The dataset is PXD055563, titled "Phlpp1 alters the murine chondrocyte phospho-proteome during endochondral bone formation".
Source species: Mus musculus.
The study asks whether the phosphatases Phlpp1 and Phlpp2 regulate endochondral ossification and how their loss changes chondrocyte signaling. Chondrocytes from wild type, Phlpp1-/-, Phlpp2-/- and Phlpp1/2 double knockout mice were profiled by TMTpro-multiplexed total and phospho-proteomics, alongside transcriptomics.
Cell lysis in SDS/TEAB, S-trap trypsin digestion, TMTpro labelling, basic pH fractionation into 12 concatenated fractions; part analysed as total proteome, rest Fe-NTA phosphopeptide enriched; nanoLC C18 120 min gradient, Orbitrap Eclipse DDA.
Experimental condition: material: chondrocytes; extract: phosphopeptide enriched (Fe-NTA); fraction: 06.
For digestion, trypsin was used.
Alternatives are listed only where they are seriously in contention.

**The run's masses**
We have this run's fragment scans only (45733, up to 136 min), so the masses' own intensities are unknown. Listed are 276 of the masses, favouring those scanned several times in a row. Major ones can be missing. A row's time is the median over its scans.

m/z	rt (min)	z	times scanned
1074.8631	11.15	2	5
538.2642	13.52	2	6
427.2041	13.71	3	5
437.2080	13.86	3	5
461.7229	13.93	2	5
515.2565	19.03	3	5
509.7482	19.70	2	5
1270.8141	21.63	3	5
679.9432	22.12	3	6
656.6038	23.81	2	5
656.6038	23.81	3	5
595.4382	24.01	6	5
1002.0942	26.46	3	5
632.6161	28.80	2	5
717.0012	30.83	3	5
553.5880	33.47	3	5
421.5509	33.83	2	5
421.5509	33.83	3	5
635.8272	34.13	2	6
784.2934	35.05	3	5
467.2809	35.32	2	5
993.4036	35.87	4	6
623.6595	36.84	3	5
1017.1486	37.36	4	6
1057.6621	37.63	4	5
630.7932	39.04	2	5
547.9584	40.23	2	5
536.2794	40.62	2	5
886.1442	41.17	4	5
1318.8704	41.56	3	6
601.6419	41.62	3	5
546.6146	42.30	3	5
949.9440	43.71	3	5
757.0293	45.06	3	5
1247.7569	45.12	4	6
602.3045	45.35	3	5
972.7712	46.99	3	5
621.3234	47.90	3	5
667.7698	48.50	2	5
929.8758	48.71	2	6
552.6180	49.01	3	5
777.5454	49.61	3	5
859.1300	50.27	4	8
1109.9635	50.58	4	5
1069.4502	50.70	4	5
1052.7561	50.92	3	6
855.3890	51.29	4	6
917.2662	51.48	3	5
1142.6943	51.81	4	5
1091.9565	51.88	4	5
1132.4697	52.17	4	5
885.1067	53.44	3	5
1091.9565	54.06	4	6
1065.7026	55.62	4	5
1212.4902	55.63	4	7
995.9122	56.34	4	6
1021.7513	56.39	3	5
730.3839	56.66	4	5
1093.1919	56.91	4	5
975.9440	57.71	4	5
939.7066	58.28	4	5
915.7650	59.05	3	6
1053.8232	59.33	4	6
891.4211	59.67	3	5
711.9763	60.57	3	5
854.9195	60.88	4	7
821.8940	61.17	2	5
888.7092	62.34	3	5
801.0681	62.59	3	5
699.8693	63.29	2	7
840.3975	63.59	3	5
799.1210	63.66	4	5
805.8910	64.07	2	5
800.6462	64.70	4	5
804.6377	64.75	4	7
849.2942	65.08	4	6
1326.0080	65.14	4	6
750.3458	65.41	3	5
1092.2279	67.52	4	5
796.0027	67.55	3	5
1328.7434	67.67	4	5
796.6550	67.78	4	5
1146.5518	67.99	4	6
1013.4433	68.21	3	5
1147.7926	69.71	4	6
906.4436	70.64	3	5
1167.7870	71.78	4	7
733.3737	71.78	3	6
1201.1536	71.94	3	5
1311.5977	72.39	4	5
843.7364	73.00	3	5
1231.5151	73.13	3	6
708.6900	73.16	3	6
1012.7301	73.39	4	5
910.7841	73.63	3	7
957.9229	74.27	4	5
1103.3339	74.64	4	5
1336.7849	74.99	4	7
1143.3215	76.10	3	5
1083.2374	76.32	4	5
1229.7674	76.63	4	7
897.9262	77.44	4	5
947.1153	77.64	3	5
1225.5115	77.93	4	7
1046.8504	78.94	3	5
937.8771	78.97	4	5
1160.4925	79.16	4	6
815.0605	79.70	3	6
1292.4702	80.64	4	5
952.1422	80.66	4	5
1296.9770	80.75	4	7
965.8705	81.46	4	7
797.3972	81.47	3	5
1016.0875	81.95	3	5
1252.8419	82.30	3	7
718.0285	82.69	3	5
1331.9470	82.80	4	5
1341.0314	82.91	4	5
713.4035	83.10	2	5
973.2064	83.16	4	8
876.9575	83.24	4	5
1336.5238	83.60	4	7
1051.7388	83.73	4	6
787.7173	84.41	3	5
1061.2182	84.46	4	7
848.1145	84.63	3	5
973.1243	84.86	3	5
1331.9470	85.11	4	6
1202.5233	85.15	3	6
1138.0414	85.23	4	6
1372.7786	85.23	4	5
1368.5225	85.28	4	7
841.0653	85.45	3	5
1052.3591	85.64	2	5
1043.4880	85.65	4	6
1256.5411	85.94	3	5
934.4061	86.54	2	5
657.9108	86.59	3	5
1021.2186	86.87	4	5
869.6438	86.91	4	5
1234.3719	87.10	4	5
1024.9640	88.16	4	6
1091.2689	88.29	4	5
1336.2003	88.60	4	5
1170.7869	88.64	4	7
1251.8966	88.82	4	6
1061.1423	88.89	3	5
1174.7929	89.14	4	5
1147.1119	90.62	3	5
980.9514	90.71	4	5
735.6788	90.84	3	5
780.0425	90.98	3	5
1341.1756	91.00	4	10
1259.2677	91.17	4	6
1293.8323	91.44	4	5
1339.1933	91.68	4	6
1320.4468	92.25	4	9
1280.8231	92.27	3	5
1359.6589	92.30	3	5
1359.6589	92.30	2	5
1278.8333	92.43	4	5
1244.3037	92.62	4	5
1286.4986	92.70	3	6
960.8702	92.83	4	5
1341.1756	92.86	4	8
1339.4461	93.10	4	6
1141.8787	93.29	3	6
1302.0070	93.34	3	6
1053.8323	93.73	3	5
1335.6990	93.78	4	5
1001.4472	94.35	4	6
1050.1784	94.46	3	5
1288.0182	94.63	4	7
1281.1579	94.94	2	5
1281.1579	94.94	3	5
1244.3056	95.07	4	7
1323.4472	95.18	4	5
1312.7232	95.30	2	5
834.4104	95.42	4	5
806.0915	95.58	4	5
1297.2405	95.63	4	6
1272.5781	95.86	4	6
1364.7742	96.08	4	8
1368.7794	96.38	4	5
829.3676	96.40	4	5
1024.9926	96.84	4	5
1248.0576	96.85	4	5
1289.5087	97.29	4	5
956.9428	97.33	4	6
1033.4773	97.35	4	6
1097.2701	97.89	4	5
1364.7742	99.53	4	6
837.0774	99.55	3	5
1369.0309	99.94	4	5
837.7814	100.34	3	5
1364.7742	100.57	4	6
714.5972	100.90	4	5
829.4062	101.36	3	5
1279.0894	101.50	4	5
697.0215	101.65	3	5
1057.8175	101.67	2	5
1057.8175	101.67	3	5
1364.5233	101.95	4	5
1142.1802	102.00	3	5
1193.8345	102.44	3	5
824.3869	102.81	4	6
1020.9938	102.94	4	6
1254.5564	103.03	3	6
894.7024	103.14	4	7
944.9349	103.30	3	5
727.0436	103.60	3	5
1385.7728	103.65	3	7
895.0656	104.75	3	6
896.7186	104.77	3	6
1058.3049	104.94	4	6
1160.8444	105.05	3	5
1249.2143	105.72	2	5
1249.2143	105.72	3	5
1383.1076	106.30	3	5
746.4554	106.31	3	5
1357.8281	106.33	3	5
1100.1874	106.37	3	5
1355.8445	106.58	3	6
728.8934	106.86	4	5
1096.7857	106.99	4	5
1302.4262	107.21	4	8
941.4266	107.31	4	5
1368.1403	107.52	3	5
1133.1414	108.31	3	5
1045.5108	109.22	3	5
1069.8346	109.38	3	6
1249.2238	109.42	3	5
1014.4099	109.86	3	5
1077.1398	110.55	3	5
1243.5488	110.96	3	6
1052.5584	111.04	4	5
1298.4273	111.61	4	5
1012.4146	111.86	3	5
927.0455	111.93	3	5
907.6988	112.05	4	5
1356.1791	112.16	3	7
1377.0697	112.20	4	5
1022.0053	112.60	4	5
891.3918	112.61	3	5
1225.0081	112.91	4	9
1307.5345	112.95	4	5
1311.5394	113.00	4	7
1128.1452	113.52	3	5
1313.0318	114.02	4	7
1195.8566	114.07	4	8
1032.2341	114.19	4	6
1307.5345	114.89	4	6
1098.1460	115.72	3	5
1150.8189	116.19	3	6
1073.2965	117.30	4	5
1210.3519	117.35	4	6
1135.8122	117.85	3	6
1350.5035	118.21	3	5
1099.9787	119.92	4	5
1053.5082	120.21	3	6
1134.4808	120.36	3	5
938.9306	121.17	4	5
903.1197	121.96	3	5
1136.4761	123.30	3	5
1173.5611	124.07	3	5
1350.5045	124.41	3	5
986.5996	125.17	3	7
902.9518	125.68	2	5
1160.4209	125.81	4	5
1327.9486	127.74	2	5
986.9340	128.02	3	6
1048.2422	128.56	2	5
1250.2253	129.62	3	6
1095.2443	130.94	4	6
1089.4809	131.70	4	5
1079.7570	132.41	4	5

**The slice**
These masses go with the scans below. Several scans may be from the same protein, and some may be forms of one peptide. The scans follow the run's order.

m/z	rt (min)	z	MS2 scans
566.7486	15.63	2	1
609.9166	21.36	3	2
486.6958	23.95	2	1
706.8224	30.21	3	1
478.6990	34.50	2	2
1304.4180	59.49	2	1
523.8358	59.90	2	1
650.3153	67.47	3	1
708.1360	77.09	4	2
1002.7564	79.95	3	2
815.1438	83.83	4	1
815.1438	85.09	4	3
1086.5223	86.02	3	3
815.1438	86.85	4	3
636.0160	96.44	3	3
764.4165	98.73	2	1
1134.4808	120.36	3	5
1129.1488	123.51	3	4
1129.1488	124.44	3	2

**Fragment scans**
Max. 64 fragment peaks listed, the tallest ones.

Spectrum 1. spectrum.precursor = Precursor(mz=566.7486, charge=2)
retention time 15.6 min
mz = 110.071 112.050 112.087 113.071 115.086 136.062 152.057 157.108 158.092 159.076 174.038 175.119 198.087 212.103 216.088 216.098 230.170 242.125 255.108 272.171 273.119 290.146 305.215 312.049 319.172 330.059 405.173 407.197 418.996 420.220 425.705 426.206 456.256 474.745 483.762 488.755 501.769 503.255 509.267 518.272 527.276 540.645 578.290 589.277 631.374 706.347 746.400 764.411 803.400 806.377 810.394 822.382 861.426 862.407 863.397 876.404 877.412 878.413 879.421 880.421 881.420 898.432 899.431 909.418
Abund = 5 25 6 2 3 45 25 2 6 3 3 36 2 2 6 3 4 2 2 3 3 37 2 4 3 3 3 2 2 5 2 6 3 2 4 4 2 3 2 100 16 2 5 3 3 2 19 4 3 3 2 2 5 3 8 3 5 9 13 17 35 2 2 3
What each peak is: none made
Interpretation: no reliable match

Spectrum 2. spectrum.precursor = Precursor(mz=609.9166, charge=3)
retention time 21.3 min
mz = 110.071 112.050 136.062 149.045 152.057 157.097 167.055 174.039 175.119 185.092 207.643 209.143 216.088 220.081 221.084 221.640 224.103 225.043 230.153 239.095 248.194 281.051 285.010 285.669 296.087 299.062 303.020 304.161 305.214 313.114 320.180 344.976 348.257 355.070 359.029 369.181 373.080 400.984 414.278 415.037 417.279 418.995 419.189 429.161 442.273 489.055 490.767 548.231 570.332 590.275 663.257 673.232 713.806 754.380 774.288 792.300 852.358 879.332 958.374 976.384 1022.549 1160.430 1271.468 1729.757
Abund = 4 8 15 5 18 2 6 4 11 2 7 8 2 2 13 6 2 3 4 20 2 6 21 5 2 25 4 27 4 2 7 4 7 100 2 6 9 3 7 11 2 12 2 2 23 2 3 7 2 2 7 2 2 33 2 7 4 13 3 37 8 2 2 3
What each peak is: y1 +R at 175.119, y2 +E at 304.161, y3 +D at 419.189, y4 +E at 548.231, y5 +D at 663.257, y6 +E at 792.300, y7 +S at 879.332, y8 +P at 976.384, b1 +[+304.2071]-H at 442.273, b1++ at 221.640, b2 +Q at 570.332, b2++ at 285.669, b4 +S[+79.9663]D at 852.358, y6-H2O at 774.288, y8-H2O at 958.374, y10-H3PO4 at 1160.430, b3-H3PO4++ at 320.180, b4-H3PO4 at 754.380, b10-H3PO4++ at 713.806, a1 at 414.278, int DPSE at 429.161, int PSEDED at 673.232, Imm-H at 110.071, cleaved tag at 305.214
Interpretation: [+304.2071]-HQS[+79.9663]DPSEDEDER
ID confidence: 0.99
Protein: Serine/threonine-protein kinase Sgk3 (Sgk3, Q9ERE3)

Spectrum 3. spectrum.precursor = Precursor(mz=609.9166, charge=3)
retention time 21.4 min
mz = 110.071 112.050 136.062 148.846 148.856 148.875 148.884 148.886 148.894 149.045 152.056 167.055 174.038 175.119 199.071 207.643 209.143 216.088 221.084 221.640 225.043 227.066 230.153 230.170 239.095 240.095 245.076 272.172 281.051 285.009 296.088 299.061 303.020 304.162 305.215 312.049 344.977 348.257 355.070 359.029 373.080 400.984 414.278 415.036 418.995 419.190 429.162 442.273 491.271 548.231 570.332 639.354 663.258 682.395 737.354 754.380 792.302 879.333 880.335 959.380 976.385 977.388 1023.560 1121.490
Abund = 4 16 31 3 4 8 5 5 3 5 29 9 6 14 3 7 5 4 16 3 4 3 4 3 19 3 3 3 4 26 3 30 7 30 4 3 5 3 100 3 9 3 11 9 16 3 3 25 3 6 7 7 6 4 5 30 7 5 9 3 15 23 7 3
The same precursor as scan 2 and at about the same time. Recurring here: scan 2's y1, y2, y3, y4, y5, y6, y7 and y8.
What each peak is: y1 +R at 175.119, y2 +E at 304.162, y3 +D at 419.190, y4 +E at 548.231, y5 +D at 663.258, y6 +E at 792.302, y7 +S at 879.333, y8 +P at 976.385, b1 +[+304.2071]-H at 442.273, b1++ at 221.640, b2 +Q at 570.332, b3-H3PO4 at 639.354, b4-H3PO4 at 754.380, a1 at 414.278, int DPSE at 429.162, Imm-H at 110.071, cleaved tag at 305.215
Interpretation: [+304.2071]-HQS[+79.9663]DPSEDEDER
ID confidence: 0.99
Protein: Serine/threonine-protein kinase Sgk3 (Sgk3, Q9ERE3)

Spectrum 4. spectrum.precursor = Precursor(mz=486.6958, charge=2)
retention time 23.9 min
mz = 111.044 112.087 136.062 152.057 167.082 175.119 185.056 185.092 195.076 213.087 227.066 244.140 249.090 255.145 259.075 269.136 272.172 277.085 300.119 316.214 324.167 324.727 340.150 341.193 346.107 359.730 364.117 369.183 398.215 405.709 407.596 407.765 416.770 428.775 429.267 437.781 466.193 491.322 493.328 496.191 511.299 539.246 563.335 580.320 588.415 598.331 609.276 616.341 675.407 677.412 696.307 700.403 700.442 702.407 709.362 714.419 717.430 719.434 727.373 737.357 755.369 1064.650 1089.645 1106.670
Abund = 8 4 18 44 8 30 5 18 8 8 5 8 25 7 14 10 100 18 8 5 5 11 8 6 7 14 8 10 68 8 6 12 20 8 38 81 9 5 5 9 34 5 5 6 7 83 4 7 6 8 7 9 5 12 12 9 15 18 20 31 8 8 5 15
What each peak is: y1 +R at 175.119, y4 +PGS[+79.9663] at 496.191, y5 +L at 609.276, y6 +S at 696.307, b2 +[+42.0106]-M[+15.9949]S at 277.085, b3 +S at 364.117, y2-H3PO4 at 244.140, y4-H3PO4 at 398.215, y5-H3PO4 at 511.299, y6-H3PO4 at 598.331, b2-CH4SO at 213.087, b2-H2O at 259.075, b3-CH4SO at 300.119, b3-H2O at 346.107, a2 at 249.090, Imm-R-NH3 at 112.087
Interpretation: [+42.0106]-M[+15.9949]SSLPGS[+79.9663]R
ID confidence: 0.98
Protein: N-acyl-aromatic-L-amino acid amidohydrolase (carboxylate-forming) (Acy3, Q91XE4)

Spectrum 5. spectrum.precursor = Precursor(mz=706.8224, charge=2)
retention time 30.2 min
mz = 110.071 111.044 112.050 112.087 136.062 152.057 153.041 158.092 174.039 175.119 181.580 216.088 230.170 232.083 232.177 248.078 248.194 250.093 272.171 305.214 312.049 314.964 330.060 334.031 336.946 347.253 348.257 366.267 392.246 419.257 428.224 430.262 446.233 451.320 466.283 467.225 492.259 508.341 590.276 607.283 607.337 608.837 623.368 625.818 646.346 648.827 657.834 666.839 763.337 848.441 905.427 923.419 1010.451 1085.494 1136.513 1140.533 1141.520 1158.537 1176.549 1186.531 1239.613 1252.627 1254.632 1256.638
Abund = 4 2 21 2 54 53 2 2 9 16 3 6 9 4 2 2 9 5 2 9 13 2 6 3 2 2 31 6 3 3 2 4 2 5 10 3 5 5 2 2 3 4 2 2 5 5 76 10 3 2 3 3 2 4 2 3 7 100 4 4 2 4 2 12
What each peak is: y1 +R at 175.119, y3 +YE at 467.225, b1 +[+304.2071]-S at 392.246, b3 +SQ at 607.337, y1-NH3 at 158.092, y5-H3PO4 at 607.283, y8-H3PO4 at 923.419, b6-H3PO4 at 848.441, b8-H3PO4 at 1140.533, precursor-H3PO4++ at 657.834, Imm-R-NH3 at 112.087, cleaved tag at 305.214
Interpretation: [+304.2071]-SSQTAS[+79.9663]YER
ID confidence: 0.70
Other candidates: [+304.2071]-SSQT[+79.9663]ASYER, 0.25
Same sequence; the site is what is uncertain.
Protein: RelA-associated inhibitor (Ppp1r13l, Q5I1X5)

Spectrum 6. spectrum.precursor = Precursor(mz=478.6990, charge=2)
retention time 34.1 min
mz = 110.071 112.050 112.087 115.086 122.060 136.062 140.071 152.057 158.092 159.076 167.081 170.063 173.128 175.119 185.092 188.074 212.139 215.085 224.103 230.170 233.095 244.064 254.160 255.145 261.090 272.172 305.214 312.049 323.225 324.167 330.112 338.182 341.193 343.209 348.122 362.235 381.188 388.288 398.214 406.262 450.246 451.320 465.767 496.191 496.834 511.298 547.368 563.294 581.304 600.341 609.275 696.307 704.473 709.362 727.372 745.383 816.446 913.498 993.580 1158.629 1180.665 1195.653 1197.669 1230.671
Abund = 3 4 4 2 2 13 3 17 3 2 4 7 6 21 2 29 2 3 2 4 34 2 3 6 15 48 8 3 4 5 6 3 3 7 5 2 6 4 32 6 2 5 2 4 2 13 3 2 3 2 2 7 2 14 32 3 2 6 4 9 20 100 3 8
Relative to scan 4, this peptide measures about 15.99 Da lighter. The peaks in common include that scan's y1, y4, y5 and y6. Shifted by that mass: that scan's b2 to 261.090, b3 to 348.122.
What each peak is: y1 +R at 175.119, y4 +PGS[+79.9663] at 496.191, y5 +L at 609.275, y6 +S at 696.307, b2 +[+42.0106]-MS at 261.090, b3 +S at 348.122, y1-NH3 at 158.092, y4-H3PO4 at 398.214, y5-H3PO4 at 511.298, b3-H2O at 330.112, a2 at 233.095, Imm-R-NH3 at 112.087
Interpretation: [+42.0106]-MSSLPGS[+79.9663]R
ID confidence: 0.98
Protein: N-acyl-aromatic-L-amino acid amidohydrolase (carboxylate-forming) (Acy3, Q91XE4)

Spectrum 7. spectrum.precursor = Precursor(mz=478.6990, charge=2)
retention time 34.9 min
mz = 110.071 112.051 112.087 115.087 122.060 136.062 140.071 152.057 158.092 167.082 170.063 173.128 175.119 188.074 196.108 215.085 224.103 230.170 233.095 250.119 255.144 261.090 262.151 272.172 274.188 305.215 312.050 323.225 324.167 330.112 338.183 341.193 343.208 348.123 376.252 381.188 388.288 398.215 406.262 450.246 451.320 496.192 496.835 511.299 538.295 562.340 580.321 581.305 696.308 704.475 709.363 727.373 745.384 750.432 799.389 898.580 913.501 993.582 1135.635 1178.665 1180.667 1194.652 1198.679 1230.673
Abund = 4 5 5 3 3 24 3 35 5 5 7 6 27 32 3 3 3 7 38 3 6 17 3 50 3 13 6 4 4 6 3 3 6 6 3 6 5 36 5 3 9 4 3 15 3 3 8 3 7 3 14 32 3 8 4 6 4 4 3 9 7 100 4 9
The same precursor as scan 6. The peaks in common include that scan's b2, b3, y1, y4 and y6.
What each peak is: y1 +R at 175.119, y4 +PGS[+79.9663] at 496.192, y6 +SL at 696.308, b2 +[+42.0106]-MS at 261.090, b3 +S at 348.123, y1-NH3 at 158.092, y4-H3PO4 at 398.215, y5-H3PO4 at 511.299, b3-H2O at 330.112, a2 at 233.095, Imm-R-NH3 at 112.087
Interpretation: [+42.0106]-MSSLPGS[+79.9663]R
ID confidence: 0.98
Protein: N-acyl-aromatic-L-amino acid amidohydrolase (carboxylate-forming) (Acy3, Q91XE4)

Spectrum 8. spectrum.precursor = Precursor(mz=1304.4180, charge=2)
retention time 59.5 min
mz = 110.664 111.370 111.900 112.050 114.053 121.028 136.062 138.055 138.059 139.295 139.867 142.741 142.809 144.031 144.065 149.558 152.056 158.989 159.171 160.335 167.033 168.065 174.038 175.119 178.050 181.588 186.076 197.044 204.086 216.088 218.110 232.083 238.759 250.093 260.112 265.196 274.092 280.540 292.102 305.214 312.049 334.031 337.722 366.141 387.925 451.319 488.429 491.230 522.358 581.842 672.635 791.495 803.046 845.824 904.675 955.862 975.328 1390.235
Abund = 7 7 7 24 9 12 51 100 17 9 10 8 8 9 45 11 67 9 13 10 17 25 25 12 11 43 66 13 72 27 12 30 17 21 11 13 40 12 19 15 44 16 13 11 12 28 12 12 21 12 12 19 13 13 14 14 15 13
What each peak is: none made
Interpretation: unassigned

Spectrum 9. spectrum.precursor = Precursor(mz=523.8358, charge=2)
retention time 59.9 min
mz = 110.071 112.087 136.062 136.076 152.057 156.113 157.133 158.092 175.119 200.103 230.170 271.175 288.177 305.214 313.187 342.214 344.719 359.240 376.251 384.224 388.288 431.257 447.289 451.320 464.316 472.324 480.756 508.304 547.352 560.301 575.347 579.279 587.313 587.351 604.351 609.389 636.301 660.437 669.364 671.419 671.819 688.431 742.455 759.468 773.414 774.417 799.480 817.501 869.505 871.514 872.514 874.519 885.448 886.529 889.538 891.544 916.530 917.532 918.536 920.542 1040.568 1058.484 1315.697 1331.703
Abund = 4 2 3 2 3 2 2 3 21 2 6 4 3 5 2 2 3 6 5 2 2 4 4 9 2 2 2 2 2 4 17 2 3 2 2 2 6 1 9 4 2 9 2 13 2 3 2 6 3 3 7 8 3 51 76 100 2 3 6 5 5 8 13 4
What each peak is: y1 +R at 175.119, y3 +AI at 359.240, y4 +L at 472.324, y6 +AQ at 671.419, b1 +[+304.2071]-A at 376.251, b2 +A at 447.289, b3 +Q at 575.347, b4 +L at 688.431, b5 +A at 759.468, y1-NH3 at 158.092, y2-NH3 at 271.175, y3-NH3 at 342.214, a3 at 547.352, a4 at 660.437, Imm-R-NH3 at 112.087, cleaved tag at 305.214
Interpretation: [+304.2071]-AAQLAIR
ID confidence: 0.99
Protein: Large ribosomal subunit protein eL32 (Rpl32, P62911) (or a close relative)

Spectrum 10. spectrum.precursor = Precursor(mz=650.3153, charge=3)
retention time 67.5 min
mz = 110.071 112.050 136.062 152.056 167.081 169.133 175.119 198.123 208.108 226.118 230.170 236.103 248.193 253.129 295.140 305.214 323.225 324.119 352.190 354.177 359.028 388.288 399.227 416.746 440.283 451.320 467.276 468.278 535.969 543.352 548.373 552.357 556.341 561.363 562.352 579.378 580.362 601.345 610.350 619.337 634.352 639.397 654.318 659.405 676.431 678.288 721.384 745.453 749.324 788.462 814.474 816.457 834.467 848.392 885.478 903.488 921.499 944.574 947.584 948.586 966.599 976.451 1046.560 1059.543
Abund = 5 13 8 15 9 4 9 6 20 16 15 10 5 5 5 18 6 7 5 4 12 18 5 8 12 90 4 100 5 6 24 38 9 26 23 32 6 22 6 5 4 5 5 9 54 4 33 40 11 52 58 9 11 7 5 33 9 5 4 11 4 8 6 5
What each peak is: y1 +K[+304.2071] at 451.320, y2 +Q at 579.378, y3 +P at 676.431, b1 +[+304.2071]-Y at 468.278, y2-NH3 at 562.352, y3-NH3 at 659.405, y4-H3PO4 at 745.453, y5-H3PO4++ at 416.746, b3-H3PO4 at 634.352, b4-H3PO4 at 721.384, b5-H3PO4 at 834.467, b6-H3PO4 at 921.499, a1 at 440.283, int PQ-CO at 198.123, int PQ at 226.118, cleaved tag at 305.214
Interpretation: [+304.2071]-YPS[+79.9663]SISSS[+79.9663]PQK[+304.2071]
ID confidence: 0.40
Other candidates: [+304.2071]-YPSS[+79.9663]ISSS[+79.9663]PQK[+304.2071], 0.35; [+304.2071]-YPSSIS[+79.9663]SS[+79.9663]PQK[+304.2071], 0.10; [+304.2071]-YPS[+79.9663]SISS[+79.9663]SPQK[+304.2071], 0.05
Same sequence; the site is what is uncertain.
Protein: Ubiquitin-associated protein 2-like (Ubap2l, Q80X50)

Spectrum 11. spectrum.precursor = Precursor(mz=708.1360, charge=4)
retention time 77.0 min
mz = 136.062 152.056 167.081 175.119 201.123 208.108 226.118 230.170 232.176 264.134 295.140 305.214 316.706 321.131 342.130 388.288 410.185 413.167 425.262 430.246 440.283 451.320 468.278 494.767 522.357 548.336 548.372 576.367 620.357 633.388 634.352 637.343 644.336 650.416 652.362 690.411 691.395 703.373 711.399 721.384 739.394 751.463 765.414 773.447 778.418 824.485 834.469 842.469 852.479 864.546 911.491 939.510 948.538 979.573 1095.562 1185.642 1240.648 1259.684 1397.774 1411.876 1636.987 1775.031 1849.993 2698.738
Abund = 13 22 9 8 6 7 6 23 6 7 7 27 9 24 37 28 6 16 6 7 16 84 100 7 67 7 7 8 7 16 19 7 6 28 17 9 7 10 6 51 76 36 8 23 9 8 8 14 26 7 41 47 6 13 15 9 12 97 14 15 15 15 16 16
What each peak is: y1 +K[+304.2071] at 451.320, y2 +A at 522.357, y3 +Q at 650.416, y4 +T at 751.463, y5 +L at 864.546, y6 +D at 979.573, y7 +K[+304.2071] at 1411.876, y9 +PQ at 1636.987, b1 +[+304.2071]-Y at 468.278, b3 +PS at 652.362, b4 +S at 739.394, b5 +I at 852.479, b6 +S at 939.510, y3-NH3 at 633.388, b3-H2O at 634.352, b4-H2O at 721.384, b5-H2O at 834.469, b8-H3PO4 at 1095.562, a1 at 440.283, a4 at 711.399, a5 at 824.485, int SI at 201.123, int PQ at 226.118, int K[+304.2071]D at 548.336, int PQK[+304.2071]D at 773.447, cleaved tag at 305.214
Interpretation: [+304.2071]-YPSSISSS[+79.9663]PQK[+304.2071]DLTQAK[+304.2071]
ID confidence: 0.85
Other candidates: [+304.2071]-YPSSISS[+79.9663]SPQK[+304.2071]DLTQAK[+304.2071], 0.10
Same sequence; the site is what is uncertain.
Protein: Ubiquitin-associated protein 2-like (Ubap2l, Q80X50)

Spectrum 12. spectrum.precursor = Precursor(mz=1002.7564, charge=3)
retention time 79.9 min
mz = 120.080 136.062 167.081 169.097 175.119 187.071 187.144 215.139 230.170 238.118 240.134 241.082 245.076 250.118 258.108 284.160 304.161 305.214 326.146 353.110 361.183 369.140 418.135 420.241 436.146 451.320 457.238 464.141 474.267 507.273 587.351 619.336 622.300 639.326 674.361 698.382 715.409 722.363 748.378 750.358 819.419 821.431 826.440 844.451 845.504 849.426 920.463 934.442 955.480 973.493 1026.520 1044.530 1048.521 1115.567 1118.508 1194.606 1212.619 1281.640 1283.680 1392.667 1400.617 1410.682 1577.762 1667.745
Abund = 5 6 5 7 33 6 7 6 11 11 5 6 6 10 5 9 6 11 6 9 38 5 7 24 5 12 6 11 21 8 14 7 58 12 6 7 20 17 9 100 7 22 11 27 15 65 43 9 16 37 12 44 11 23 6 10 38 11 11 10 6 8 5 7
What each peak is: y1 +R at 175.119, y2 +E at 304.161, y5 +ALW at 674.361, y9 at 1118.508, b4 at 619.336, b5 +E at 748.378, b6 +A at 819.419, b7 +D at 934.442, cleaved tag at 305.214
Interpretation: [+304.2071]-ADAGEADEEAGAGSGS[+79.9663]EAEEDALWER
ID confidence: 0.45
Other candidates: [+304.2071]-ADAGEADEEAGAGS[+79.9663]GSEAEEDALWER, 0.40
Same sequence; the site is what is uncertain.
Protein: Caspase recruitment domain-containing protein 10 (Card10, P58660)

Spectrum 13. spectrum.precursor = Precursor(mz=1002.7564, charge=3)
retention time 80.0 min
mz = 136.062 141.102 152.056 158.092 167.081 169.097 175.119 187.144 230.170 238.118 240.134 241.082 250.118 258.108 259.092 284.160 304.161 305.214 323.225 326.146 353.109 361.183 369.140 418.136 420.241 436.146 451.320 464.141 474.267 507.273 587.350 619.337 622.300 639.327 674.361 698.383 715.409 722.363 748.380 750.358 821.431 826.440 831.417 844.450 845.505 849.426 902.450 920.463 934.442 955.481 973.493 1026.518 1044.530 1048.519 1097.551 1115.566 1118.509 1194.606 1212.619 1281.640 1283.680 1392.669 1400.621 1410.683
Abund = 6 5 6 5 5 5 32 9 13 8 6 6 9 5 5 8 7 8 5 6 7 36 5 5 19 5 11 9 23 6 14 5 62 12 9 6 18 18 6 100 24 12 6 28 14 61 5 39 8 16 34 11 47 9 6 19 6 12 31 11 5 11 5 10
What each peak is: y1 +R at 175.119, y2 +E at 304.161, y5 +ALW at 674.361, y9 at 1118.509, b4 at 619.337, b5 +E at 748.380, b7 +AD at 934.442, y1-NH3 at 158.092, cleaved tag at 305.214
Interpretation: [+304.2071]-ADAGEADEEAGAGSGS[+79.9663]EAEEDALWER
ID confidence: 0.45
Other candidates: [+304.2071]-ADAGEADEEAGAGS[+79.9663]GSEAEEDALWER, 0.40
Same sequence; the site is what is uncertain.
Protein: Caspase recruitment domain-containing protein 10 (Card10, P58660)

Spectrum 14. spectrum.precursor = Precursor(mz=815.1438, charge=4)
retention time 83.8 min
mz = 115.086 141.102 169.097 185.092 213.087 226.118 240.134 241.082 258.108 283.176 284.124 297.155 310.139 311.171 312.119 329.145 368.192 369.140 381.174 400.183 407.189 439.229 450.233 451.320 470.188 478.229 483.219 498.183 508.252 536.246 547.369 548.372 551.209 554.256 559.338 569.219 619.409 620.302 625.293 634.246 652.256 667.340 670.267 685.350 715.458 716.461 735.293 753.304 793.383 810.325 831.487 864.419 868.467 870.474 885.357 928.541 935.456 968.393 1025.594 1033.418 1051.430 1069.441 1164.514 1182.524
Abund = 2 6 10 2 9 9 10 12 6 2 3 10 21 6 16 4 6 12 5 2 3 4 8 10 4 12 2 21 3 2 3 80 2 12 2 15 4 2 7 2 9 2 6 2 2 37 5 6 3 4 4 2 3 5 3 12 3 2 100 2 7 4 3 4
What each peak is: y1 +K[+304.2071] at 451.320, y2 +P at 548.372, y3 +A at 619.409, y4 +P at 716.461, y5 +D at 831.487, y6 +P at 928.541, y7 +P at 1025.594, b2-H3PO4 at 241.082, b3-H3PO4 at 312.119, b4-H3PO4 at 369.140, b5-H3PO4 at 498.183, b6-H3PO4 at 569.219, b7-H3PO4 at 670.267, b10-H3PO4 at 885.357, int AP-CO at 141.102, int AP at 169.097, int PD-CO at 185.092, int PD at 213.087, int PQ at 226.118, int APA at 240.134, int EAG at 258.108, int DAP at 284.124, int PQA at 297.155, int PPD at 310.139, int APAA at 311.171, int AGEA at 329.145, int PQAA at 368.192, int APPD at 381.174, int PPDP at 407.189, int PQAAA at 439.229, int PPDPA at 478.229, int PQAAAD at 554.256
Interpretation: [+42.0106]-S[+79.9663]EAGEATTGGTTLPQAAADAPAAAPPDPAPK[+304.2071]
ID confidence: 0.90
Protein: Y-box-binding protein 3 (Ybx3, Q9JKB3)

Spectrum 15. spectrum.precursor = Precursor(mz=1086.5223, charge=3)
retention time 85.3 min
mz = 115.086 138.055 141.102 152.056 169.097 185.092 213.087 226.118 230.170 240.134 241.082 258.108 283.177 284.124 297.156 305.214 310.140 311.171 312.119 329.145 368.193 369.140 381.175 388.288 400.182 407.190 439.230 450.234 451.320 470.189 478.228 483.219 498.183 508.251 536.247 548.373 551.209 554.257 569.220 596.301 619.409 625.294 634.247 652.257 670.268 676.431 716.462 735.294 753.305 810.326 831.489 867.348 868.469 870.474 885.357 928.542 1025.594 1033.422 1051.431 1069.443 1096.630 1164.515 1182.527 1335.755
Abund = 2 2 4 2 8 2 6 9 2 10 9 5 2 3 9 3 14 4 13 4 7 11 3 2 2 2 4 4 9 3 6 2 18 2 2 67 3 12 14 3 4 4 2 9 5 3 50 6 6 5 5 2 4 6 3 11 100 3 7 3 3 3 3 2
Same neutral mass as scan 14, in a different charge state. Shared peaks include that scan's y1, y2, y3, y4, y5, y6 and y7.
What each peak is: y1 +K[+304.2071] at 451.320, y2 +P at 548.373, y3 +A at 619.409, y4 +P at 716.462, y5 +D at 831.489, y6 +P at 928.542, y7 +P at 1025.594, y8 +A at 1096.630, y11 +PAA at 1335.755, b2-H3PO4 at 241.082, b3-H3PO4 at 312.119, b4-H3PO4 at 369.140, b5-H3PO4 at 498.183, b6-H3PO4 at 569.220, b7-H3PO4 at 670.268, b10-H3PO4 at 885.357, int AP-CO at 141.102, int AP at 169.097, int PD-CO at 185.092, int PD at 213.087, int PQ at 226.118, int APA at 240.134, int EAG at 258.108, int DAP at 284.124, int PQA at 297.156, int PPD at 310.140, int APAA at 311.171, int AGEA at 329.145, int PQAA at 368.193, int APPD at 381.175, int PPDP at 407.190, int PQAAA at 439.230, int PPDPA at 478.228, int PQAAAD at 554.257, cleaved tag at 305.214
Interpretation: [+42.0106]-S[+79.9663]EAGEATTGGTTLPQAAADAPAAAPPDPAPK[+304.2071]
ID confidence: 0.99
Protein: Y-box-binding protein 3 (Ybx3, Q9JKB3)

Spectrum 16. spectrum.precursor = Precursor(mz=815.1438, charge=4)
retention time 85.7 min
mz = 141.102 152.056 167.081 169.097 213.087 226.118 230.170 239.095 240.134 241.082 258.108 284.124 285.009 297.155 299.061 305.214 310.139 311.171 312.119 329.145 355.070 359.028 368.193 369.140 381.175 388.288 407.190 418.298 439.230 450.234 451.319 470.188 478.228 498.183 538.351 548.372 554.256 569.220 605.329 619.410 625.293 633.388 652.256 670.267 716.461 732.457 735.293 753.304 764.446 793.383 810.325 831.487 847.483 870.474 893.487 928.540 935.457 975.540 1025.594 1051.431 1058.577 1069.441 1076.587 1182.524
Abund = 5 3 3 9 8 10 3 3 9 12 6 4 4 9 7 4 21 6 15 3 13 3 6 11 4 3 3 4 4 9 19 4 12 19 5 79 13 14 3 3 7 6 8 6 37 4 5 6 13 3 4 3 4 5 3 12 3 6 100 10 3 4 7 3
The same precursor as scan 14, but 2 min later. Shared peaks include that scan's y1, y2, y3, y4, y5, y6 and y7.
What each peak is: y1 +K[+304.2071] at 451.319, y2 +P at 548.372, y3 +A at 619.410, y4 +P at 716.461, y5 +D at 831.487, y6 +P at 928.540, y7 +P at 1025.594, b2-H3PO4 at 241.082, b3-H3PO4 at 312.119, b4-H3PO4 at 369.140, b5-H3PO4 at 498.183, b6-H3PO4 at 569.220, b7-H3PO4 at 670.267, int AP-CO at 141.102, int AP at 169.097, int PD at 213.087, int PQ at 226.118, int APA at 240.134, int EAG at 258.108, int DAP at 284.124, int PQA at 297.155, int PPD at 310.139, int APAA at 311.171, int AGEA at 329.145, int PQAA at 368.193, int APPD at 381.175, int PPDP at 407.190, int PQAAA at 439.230, int PPDPA at 478.228, int PQAAAD at 554.256, cleaved tag at 305.214
Interpretation: [+42.0106]-S[+79.9663]EAGEATTGGTTLPQAAADAPAAAPPDPAPK[+304.2071]
ID confidence: 0.90
Protein: Y-box-binding protein 3 (Ybx3, Q9JKB3)

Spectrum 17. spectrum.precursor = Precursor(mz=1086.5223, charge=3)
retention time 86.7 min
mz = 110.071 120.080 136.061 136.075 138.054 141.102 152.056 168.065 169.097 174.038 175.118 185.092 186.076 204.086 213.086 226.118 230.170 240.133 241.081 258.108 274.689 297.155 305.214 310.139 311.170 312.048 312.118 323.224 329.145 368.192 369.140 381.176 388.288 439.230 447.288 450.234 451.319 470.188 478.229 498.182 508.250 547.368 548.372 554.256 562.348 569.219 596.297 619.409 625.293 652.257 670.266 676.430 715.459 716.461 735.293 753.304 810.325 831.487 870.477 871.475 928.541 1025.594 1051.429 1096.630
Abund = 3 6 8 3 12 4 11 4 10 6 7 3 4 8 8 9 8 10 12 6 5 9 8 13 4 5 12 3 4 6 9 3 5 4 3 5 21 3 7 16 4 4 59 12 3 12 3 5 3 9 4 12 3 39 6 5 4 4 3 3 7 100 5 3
The same precursor as scan 15. The peaks in common include that scan's y1, y2, y3, y4, y5, y6, y7 and y8.
What each peak is: y1 +K[+304.2071] at 451.319, y2 +P at 548.372, y2++ at 274.689, y3 +A at 619.409, y4 +P at 716.461, y5 +D at 831.487, y6 +P at 928.541, y7 +P at 1025.594, y8 +A at 1096.630, b2-H3PO4 at 241.081, b3-H3PO4 at 312.118, b4-H3PO4 at 369.140, b5-H3PO4 at 498.182, b6-H3PO4 at 569.219, b7-H3PO4 at 670.266, int AP-CO at 141.102, int AP at 169.097, int PD-CO at 185.092, int PD at 213.086, int PQ at 226.118, int APA at 240.133, int EAG at 258.108, int PQA at 297.155, int PPD at 310.139, int APAA at 311.170, int AGEA at 329.145, int PQAA at 368.192, int APPD at 381.176, int PQAAA at 439.230, int PPDPA at 478.229, int PQAAAD at 554.256, cleaved tag at 305.214
Interpretation: [+42.0106]-S[+79.9663]EAGEATTGGTTLPQAAADAPAAAPPDPAPK[+304.2071]
ID confidence: 0.90
Protein: Y-box-binding protein 3 (Ybx3, Q9JKB3)

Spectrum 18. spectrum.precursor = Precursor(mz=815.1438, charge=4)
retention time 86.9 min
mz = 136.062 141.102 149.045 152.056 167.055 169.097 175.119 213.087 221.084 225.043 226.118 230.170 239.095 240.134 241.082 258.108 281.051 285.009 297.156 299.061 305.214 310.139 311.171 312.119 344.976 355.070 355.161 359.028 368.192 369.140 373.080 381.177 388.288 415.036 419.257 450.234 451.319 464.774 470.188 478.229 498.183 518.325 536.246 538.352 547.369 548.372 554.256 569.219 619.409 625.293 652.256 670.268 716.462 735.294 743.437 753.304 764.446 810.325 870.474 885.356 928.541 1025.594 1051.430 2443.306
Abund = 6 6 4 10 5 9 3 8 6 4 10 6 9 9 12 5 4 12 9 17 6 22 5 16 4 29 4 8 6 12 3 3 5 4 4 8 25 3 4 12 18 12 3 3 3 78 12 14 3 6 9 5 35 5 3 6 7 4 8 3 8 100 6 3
The same precursor as scan 14, but 3 min later. The peaks in common include scan 14's y1, y2, y3, y4, y6 and y7.
What each peak is: y1 +K[+304.2071] at 451.319, y2 +P at 548.372, y3 +A at 619.409, y4 +P at 716.462, y6 +PD at 928.541, y6++ at 464.774, y7 +P at 1025.594, b2-H3PO4 at 241.082, b3-H3PO4 at 312.119, b4-H3PO4 at 369.140, b5-H3PO4 at 498.183, b6-H3PO4 at 569.219, b7-H3PO4 at 670.268, b10-H3PO4 at 885.356, int AP-CO at 141.102, int AP at 169.097, int PD at 213.087, int PQ at 226.118, int APA at 240.134, int EAG at 258.108, int PQA at 297.156, int PPD at 310.139, int APAA at 311.171, int ADAP at 355.161, int PQAA at 368.192, int APPD at 381.177, int PPDPA at 478.229, int PQAAAD at 554.256, cleaved tag at 305.214
Interpretation: [+42.0106]-S[+79.9663]EAGEATTGGTTLPQAAADAPAAAPPDPAPK[+304.2071]
ID confidence: 0.90
Protein: Y-box-binding protein 3 (Ybx3, Q9JKB3)

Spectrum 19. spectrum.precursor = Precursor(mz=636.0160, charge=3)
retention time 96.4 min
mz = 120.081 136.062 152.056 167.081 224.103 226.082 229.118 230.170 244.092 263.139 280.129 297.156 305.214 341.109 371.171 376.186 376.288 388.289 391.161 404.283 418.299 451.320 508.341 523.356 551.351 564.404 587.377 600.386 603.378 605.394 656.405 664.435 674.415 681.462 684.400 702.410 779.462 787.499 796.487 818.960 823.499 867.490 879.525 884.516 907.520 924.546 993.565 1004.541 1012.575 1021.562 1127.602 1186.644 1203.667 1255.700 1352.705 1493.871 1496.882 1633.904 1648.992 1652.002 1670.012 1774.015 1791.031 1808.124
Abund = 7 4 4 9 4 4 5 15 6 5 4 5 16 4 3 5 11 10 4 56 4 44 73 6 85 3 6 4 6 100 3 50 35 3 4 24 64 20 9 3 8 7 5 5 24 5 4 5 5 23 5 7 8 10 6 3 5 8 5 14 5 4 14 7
What each peak is: y1 +K[+304.2071] at 451.320, y2 +G at 508.341, y3 +P at 605.394, b1 +[+304.2071]-V at 404.283, b2 +F at 551.351, b3 +I at 664.435, b4 +D at 779.462, b5 +Q at 907.520, b6 +N at 1021.562, y4-H3PO4 at 674.415, y5-H3PO4 at 787.499, b6-NH3 at 1004.541, b8-H3PO4 at 1203.667, a1 at 376.288, a2 at 523.356, a5 at 879.525, a6 at 993.565, int ID at 229.118, int DQ at 244.092, int FID at 376.186, Imm-F at 120.081, cleaved tag at 305.214
Interpretation: [+304.2071]-VFIDQNLS[+79.9663]PGK[+304.2071]
ID confidence: 0.99
Protein: Transcription factor Dp-1 (Tfdp1, Q08639)

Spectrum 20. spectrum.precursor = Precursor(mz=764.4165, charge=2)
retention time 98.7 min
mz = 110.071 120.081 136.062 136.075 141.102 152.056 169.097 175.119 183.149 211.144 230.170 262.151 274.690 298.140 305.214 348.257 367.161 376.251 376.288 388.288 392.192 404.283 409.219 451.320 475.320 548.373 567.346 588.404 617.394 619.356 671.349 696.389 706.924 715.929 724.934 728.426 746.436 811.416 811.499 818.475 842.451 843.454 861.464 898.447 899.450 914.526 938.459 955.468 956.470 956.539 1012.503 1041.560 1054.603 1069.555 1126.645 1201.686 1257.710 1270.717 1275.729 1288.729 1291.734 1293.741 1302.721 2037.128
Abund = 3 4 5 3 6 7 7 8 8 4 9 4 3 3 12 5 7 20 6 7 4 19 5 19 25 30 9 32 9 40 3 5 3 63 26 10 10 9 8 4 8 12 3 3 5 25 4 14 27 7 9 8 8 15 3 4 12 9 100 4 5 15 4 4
What each peak is: y1 +R at 175.119, y2 +S at 262.151, y3 +F at 409.219, y5 +PI at 619.356, b1 +[+304.2071]-A at 376.251, b2 +V at 475.320, b3 +L at 588.404, y3-NH3 at 392.192, y8-H3PO4 at 842.451, y10-H3PO4 at 1054.603, b6-H3PO4 at 811.499, a1 at 348.257, Imm-F at 120.081, cleaved tag at 305.214
Interpretation: [+304.2071]-AVLPGS[+79.9663]PIFSR
ID confidence: 0.99
Protein: RelA-associated inhibitor (Ppp1r13l, Q5I1X5)

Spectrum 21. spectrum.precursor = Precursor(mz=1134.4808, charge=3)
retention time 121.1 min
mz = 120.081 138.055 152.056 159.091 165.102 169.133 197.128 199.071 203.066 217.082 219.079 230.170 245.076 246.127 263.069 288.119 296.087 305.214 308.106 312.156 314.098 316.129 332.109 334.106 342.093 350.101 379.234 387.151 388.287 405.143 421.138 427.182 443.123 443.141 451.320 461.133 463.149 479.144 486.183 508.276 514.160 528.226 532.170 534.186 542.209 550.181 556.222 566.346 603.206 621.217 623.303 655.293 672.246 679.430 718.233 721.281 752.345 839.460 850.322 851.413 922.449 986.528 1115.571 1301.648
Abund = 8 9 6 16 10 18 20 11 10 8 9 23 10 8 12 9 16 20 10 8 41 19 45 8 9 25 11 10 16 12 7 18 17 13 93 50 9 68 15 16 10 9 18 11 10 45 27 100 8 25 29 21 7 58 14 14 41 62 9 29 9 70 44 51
What each peak is: y1 +K[+304.2071] at 451.320, y2 +D at 566.346, y3 +L at 679.430, y4 +C[+57.0215] at 839.460, y5 +F at 986.528, y6 +E at 1115.571, y7 +W at 1301.648, b2 +[+42.0106]-SS at 217.082, b3 +D at 332.109, b4 +M[+15.9949] at 479.144, b5 +A at 550.181, b6 +A at 621.217, b2-H2O at 199.071, b3-H2O at 314.098, b4-H2O at 461.133, b5-CH4SO at 486.183, b5-H2O at 532.170, b6-H2O at 603.206, b7-CH4SO at 672.246, b7-H2O at 718.233, int PV-CO at 169.133, int PV at 197.128, int SD at 203.066, int M[+15.9949]A at 219.079, int DE at 245.076, int DM[+15.9949] at 263.069, int SEA at 288.119, int FC[+57.0215] at 308.106, int WE at 316.129, int DM[+15.9949]A at 334.106, int SDM[+15.9949] at 350.101, int AADE at 387.151, int DM[+15.9949]AA at 405.143, int SDM[+15.9949]A at 421.138, int PVLS[+79.9663]ED at 721.281, Imm-F at 120.081, Imm-W at 159.091, cleaved tag at 305.214
Interpretation: [+42.0106]-SSDM[+15.9949]AADESEAPVLS[+79.9663]EDEVWEFC[+57.0215]LDK[+304.2071]
ID confidence: 0.80
Other candidates: [+42.0106]-SSDM[+15.9949]AADES[+79.9663]EAPVLSEDEVWEFC[+57.0215]LDK[+304.2071], 0.10
Same sequence; the site is what is uncertain.
Protein: E3 ubiquitin-protein ligase NEDD4 (Nedd4, P46935)

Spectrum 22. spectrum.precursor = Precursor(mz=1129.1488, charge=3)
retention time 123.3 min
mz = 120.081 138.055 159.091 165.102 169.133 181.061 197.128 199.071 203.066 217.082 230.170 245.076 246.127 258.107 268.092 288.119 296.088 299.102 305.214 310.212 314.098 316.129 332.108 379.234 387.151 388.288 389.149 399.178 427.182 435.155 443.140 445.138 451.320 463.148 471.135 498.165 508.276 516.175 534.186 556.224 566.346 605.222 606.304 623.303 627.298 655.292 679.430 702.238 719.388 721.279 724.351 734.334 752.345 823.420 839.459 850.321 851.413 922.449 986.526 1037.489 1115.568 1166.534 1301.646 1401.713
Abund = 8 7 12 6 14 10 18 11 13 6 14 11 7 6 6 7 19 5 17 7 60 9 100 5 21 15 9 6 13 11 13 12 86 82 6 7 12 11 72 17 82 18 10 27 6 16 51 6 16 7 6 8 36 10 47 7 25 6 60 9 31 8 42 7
What each peak is: y1 +K[+304.2071] at 451.320, y2 +D at 566.346, y3 +L at 679.430, y4 +C[+57.0215] at 839.459, y5 +F at 986.526, y6 +E at 1115.568, y7 +W at 1301.646, b2 +[+42.0106]-SS at 217.082, b3 +D at 332.108, b4 +M at 463.148, b5 +A at 534.186, b6 +A at 605.222, b2-H2O at 199.071, b3-H2O at 314.098, b4-H2O at 445.138, b5-H2O at 516.175, b7-H2O at 702.238, a4 at 435.155, int PV-CO at 169.133, int PV at 197.128, int SD at 203.066, int DE at 245.076, int AAD at 258.107, int PVL at 310.212, int WE at 316.129, int AADE at 387.151, int C[+57.0215]LD at 389.149, Imm-F at 120.081, Imm-W at 159.091, cleaved tag at 305.214
Interpretation: [+42.0106]-SSDMAADES[+79.9663]EAPVLSEDEVWEFC[+57.0215]LDK[+304.2071]
ID confidence: 0.55
Other candidates: [+42.0106]-SSDMAADESEAPVLS[+79.9663]EDEVWEFC[+57.0215]LDK[+304.2071], 0.35
Same sequence; the site is what is uncertain.
Protein: E3 ubiquitin-protein ligase NEDD4 (Nedd4, P46935)

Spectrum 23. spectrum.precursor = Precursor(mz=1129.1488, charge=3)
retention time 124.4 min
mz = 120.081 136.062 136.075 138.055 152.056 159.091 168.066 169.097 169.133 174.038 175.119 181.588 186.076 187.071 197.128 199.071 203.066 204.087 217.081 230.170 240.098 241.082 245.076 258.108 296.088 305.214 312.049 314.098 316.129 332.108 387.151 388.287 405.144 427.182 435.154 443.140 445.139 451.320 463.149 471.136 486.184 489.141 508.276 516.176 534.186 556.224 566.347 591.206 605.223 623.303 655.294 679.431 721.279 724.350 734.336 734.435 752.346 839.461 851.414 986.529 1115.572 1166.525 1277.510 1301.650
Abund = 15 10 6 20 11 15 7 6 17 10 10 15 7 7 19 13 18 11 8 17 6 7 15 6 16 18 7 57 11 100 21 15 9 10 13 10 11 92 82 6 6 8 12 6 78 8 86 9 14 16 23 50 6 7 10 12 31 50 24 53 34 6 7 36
What each peak is: y1 +K[+304.2071] at 451.320, y2 +D at 566.347, y3 +L at 679.431, y4 +C[+57.0215] at 839.461, y5 +F at 986.529, y6 +E at 1115.572, y7 +W at 1301.650, b2 +[+42.0106]-SS at 217.081, b3 +D at 332.108, b4 +M at 463.149, b5 +A at 534.186, b6 +A at 605.223, b2-H2O at 199.071, b3-H2O at 314.098, b4-H2O at 445.139, b5-H2O at 516.176, a4 at 435.154, int AP at 169.097, int PV-CO at 169.133, int AD at 187.071, int PV at 197.128, int SD at 203.066, int DE at 245.076, int AAD at 258.108, int WE at 316.129, int AADE at 387.151, int SDMA at 405.144, Imm-F at 120.081, Imm-W at 159.091, cleaved tag at 305.214
Interpretation: [+42.0106]-SSDMAADES[+79.9663]EAPVLSEDEVWEFC[+57.0215]LDK[+304.2071]
ID confidence: 0.55
Other candidates: [+42.0106]-SSDMAADESEAPVLS[+79.9663]EDEVWEFC[+57.0215]LDK[+304.2071], 0.35
Same sequence; the site is what is uncertain.
Protein: E3 ubiquitin-protein ligase NEDD4 (Nedd4, P46935)

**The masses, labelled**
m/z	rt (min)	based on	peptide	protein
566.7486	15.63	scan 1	not assigned	-
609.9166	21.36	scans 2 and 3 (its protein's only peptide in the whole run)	[+304.2071]-HQS[+79.9663]DPSEDEDER	Sgk3 (rests on one peptide)
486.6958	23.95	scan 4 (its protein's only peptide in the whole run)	[+42.0106]-M[+15.9949]SSLPGS[+79.9663]R	Acy3 (rests on one peptide)
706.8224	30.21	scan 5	[+304.2071]-SSQTAS[+79.9663]YER (site uncertain)	Ppp1r13l
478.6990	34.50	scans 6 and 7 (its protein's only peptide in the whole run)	[+42.0106]-MSSLPGS[+79.9663]R	Acy3 (rests on one peptide)
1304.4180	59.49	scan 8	not assigned	-
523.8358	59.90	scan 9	[+304.2071]-AAQLAIR	Rpl32 (or a close relative)
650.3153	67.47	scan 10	[+304.2071]-YPS[+79.9663]SISSS[+79.9663]PQK[+304.2071] (site uncertain)	Ubap2l
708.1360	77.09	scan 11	[+304.2071]-YPSSISSS[+79.9663]PQK[+304.2071]DLTQAK[+304.2071] (site uncertain)	Ubap2l
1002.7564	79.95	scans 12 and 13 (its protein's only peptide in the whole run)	[+304.2071]-ADAGEADEEAGAGSGS[+79.9663]EAEEDALWER (site uncertain)	Card10 (rests on one peptide)
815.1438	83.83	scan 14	[+42.0106]-S[+79.9663]EAGEATTGGTTLPQAAADAPAAAPPDPAPK[+304.2071]	Ybx3
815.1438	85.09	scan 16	[+42.0106]-S[+79.9663]EAGEATTGGTTLPQAAADAPAAAPPDPAPK[+304.2071]	Ybx3
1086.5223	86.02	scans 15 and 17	[+42.0106]-S[+79.9663]EAGEATTGGTTLPQAAADAPAAAPPDPAPK[+304.2071]	Ybx3
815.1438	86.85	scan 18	[+42.0106]-S[+79.9663]EAGEATTGGTTLPQAAADAPAAAPPDPAPK[+304.2071]	Ybx3
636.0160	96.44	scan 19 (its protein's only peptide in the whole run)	[+304.2071]-VFIDQNLS[+79.9663]PGK[+304.2071]	Tfdp1 (rests on one peptide)
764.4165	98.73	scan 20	[+304.2071]-AVLPGS[+79.9663]PIFSR	Ppp1r13l
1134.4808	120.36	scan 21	[+42.0106]-SSDM[+15.9949]AADESEAPVLS[+79.9663]EDEVWEFC[+57.0215]LDK[+304.2071] (site uncertain)	Nedd4
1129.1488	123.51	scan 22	[+42.0106]-SSDMAADES[+79.9663]EAPVLSEDEVWEFC[+57.0215]LDK[+304.2071] (site uncertain)	Nedd4
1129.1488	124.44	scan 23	[+42.0106]-SSDMAADES[+79.9663]EAPVLSEDEVWEFC[+57.0215]LDK[+304.2071] (site uncertain)	Nedd4

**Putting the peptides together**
- Scans 5 and 20: 2 peptides of RelA-associated inhibitor (Ppp1r13l, Q5I1X5). These scans cover residues 262-270 and 389-399 of its 824 residues.
- Scans 10 and 11: 2 peptides of Ubiquitin-associated protein 2-like (Ubap2l, Q80X50). These scans cover residues 622-638 of its 1107 residues.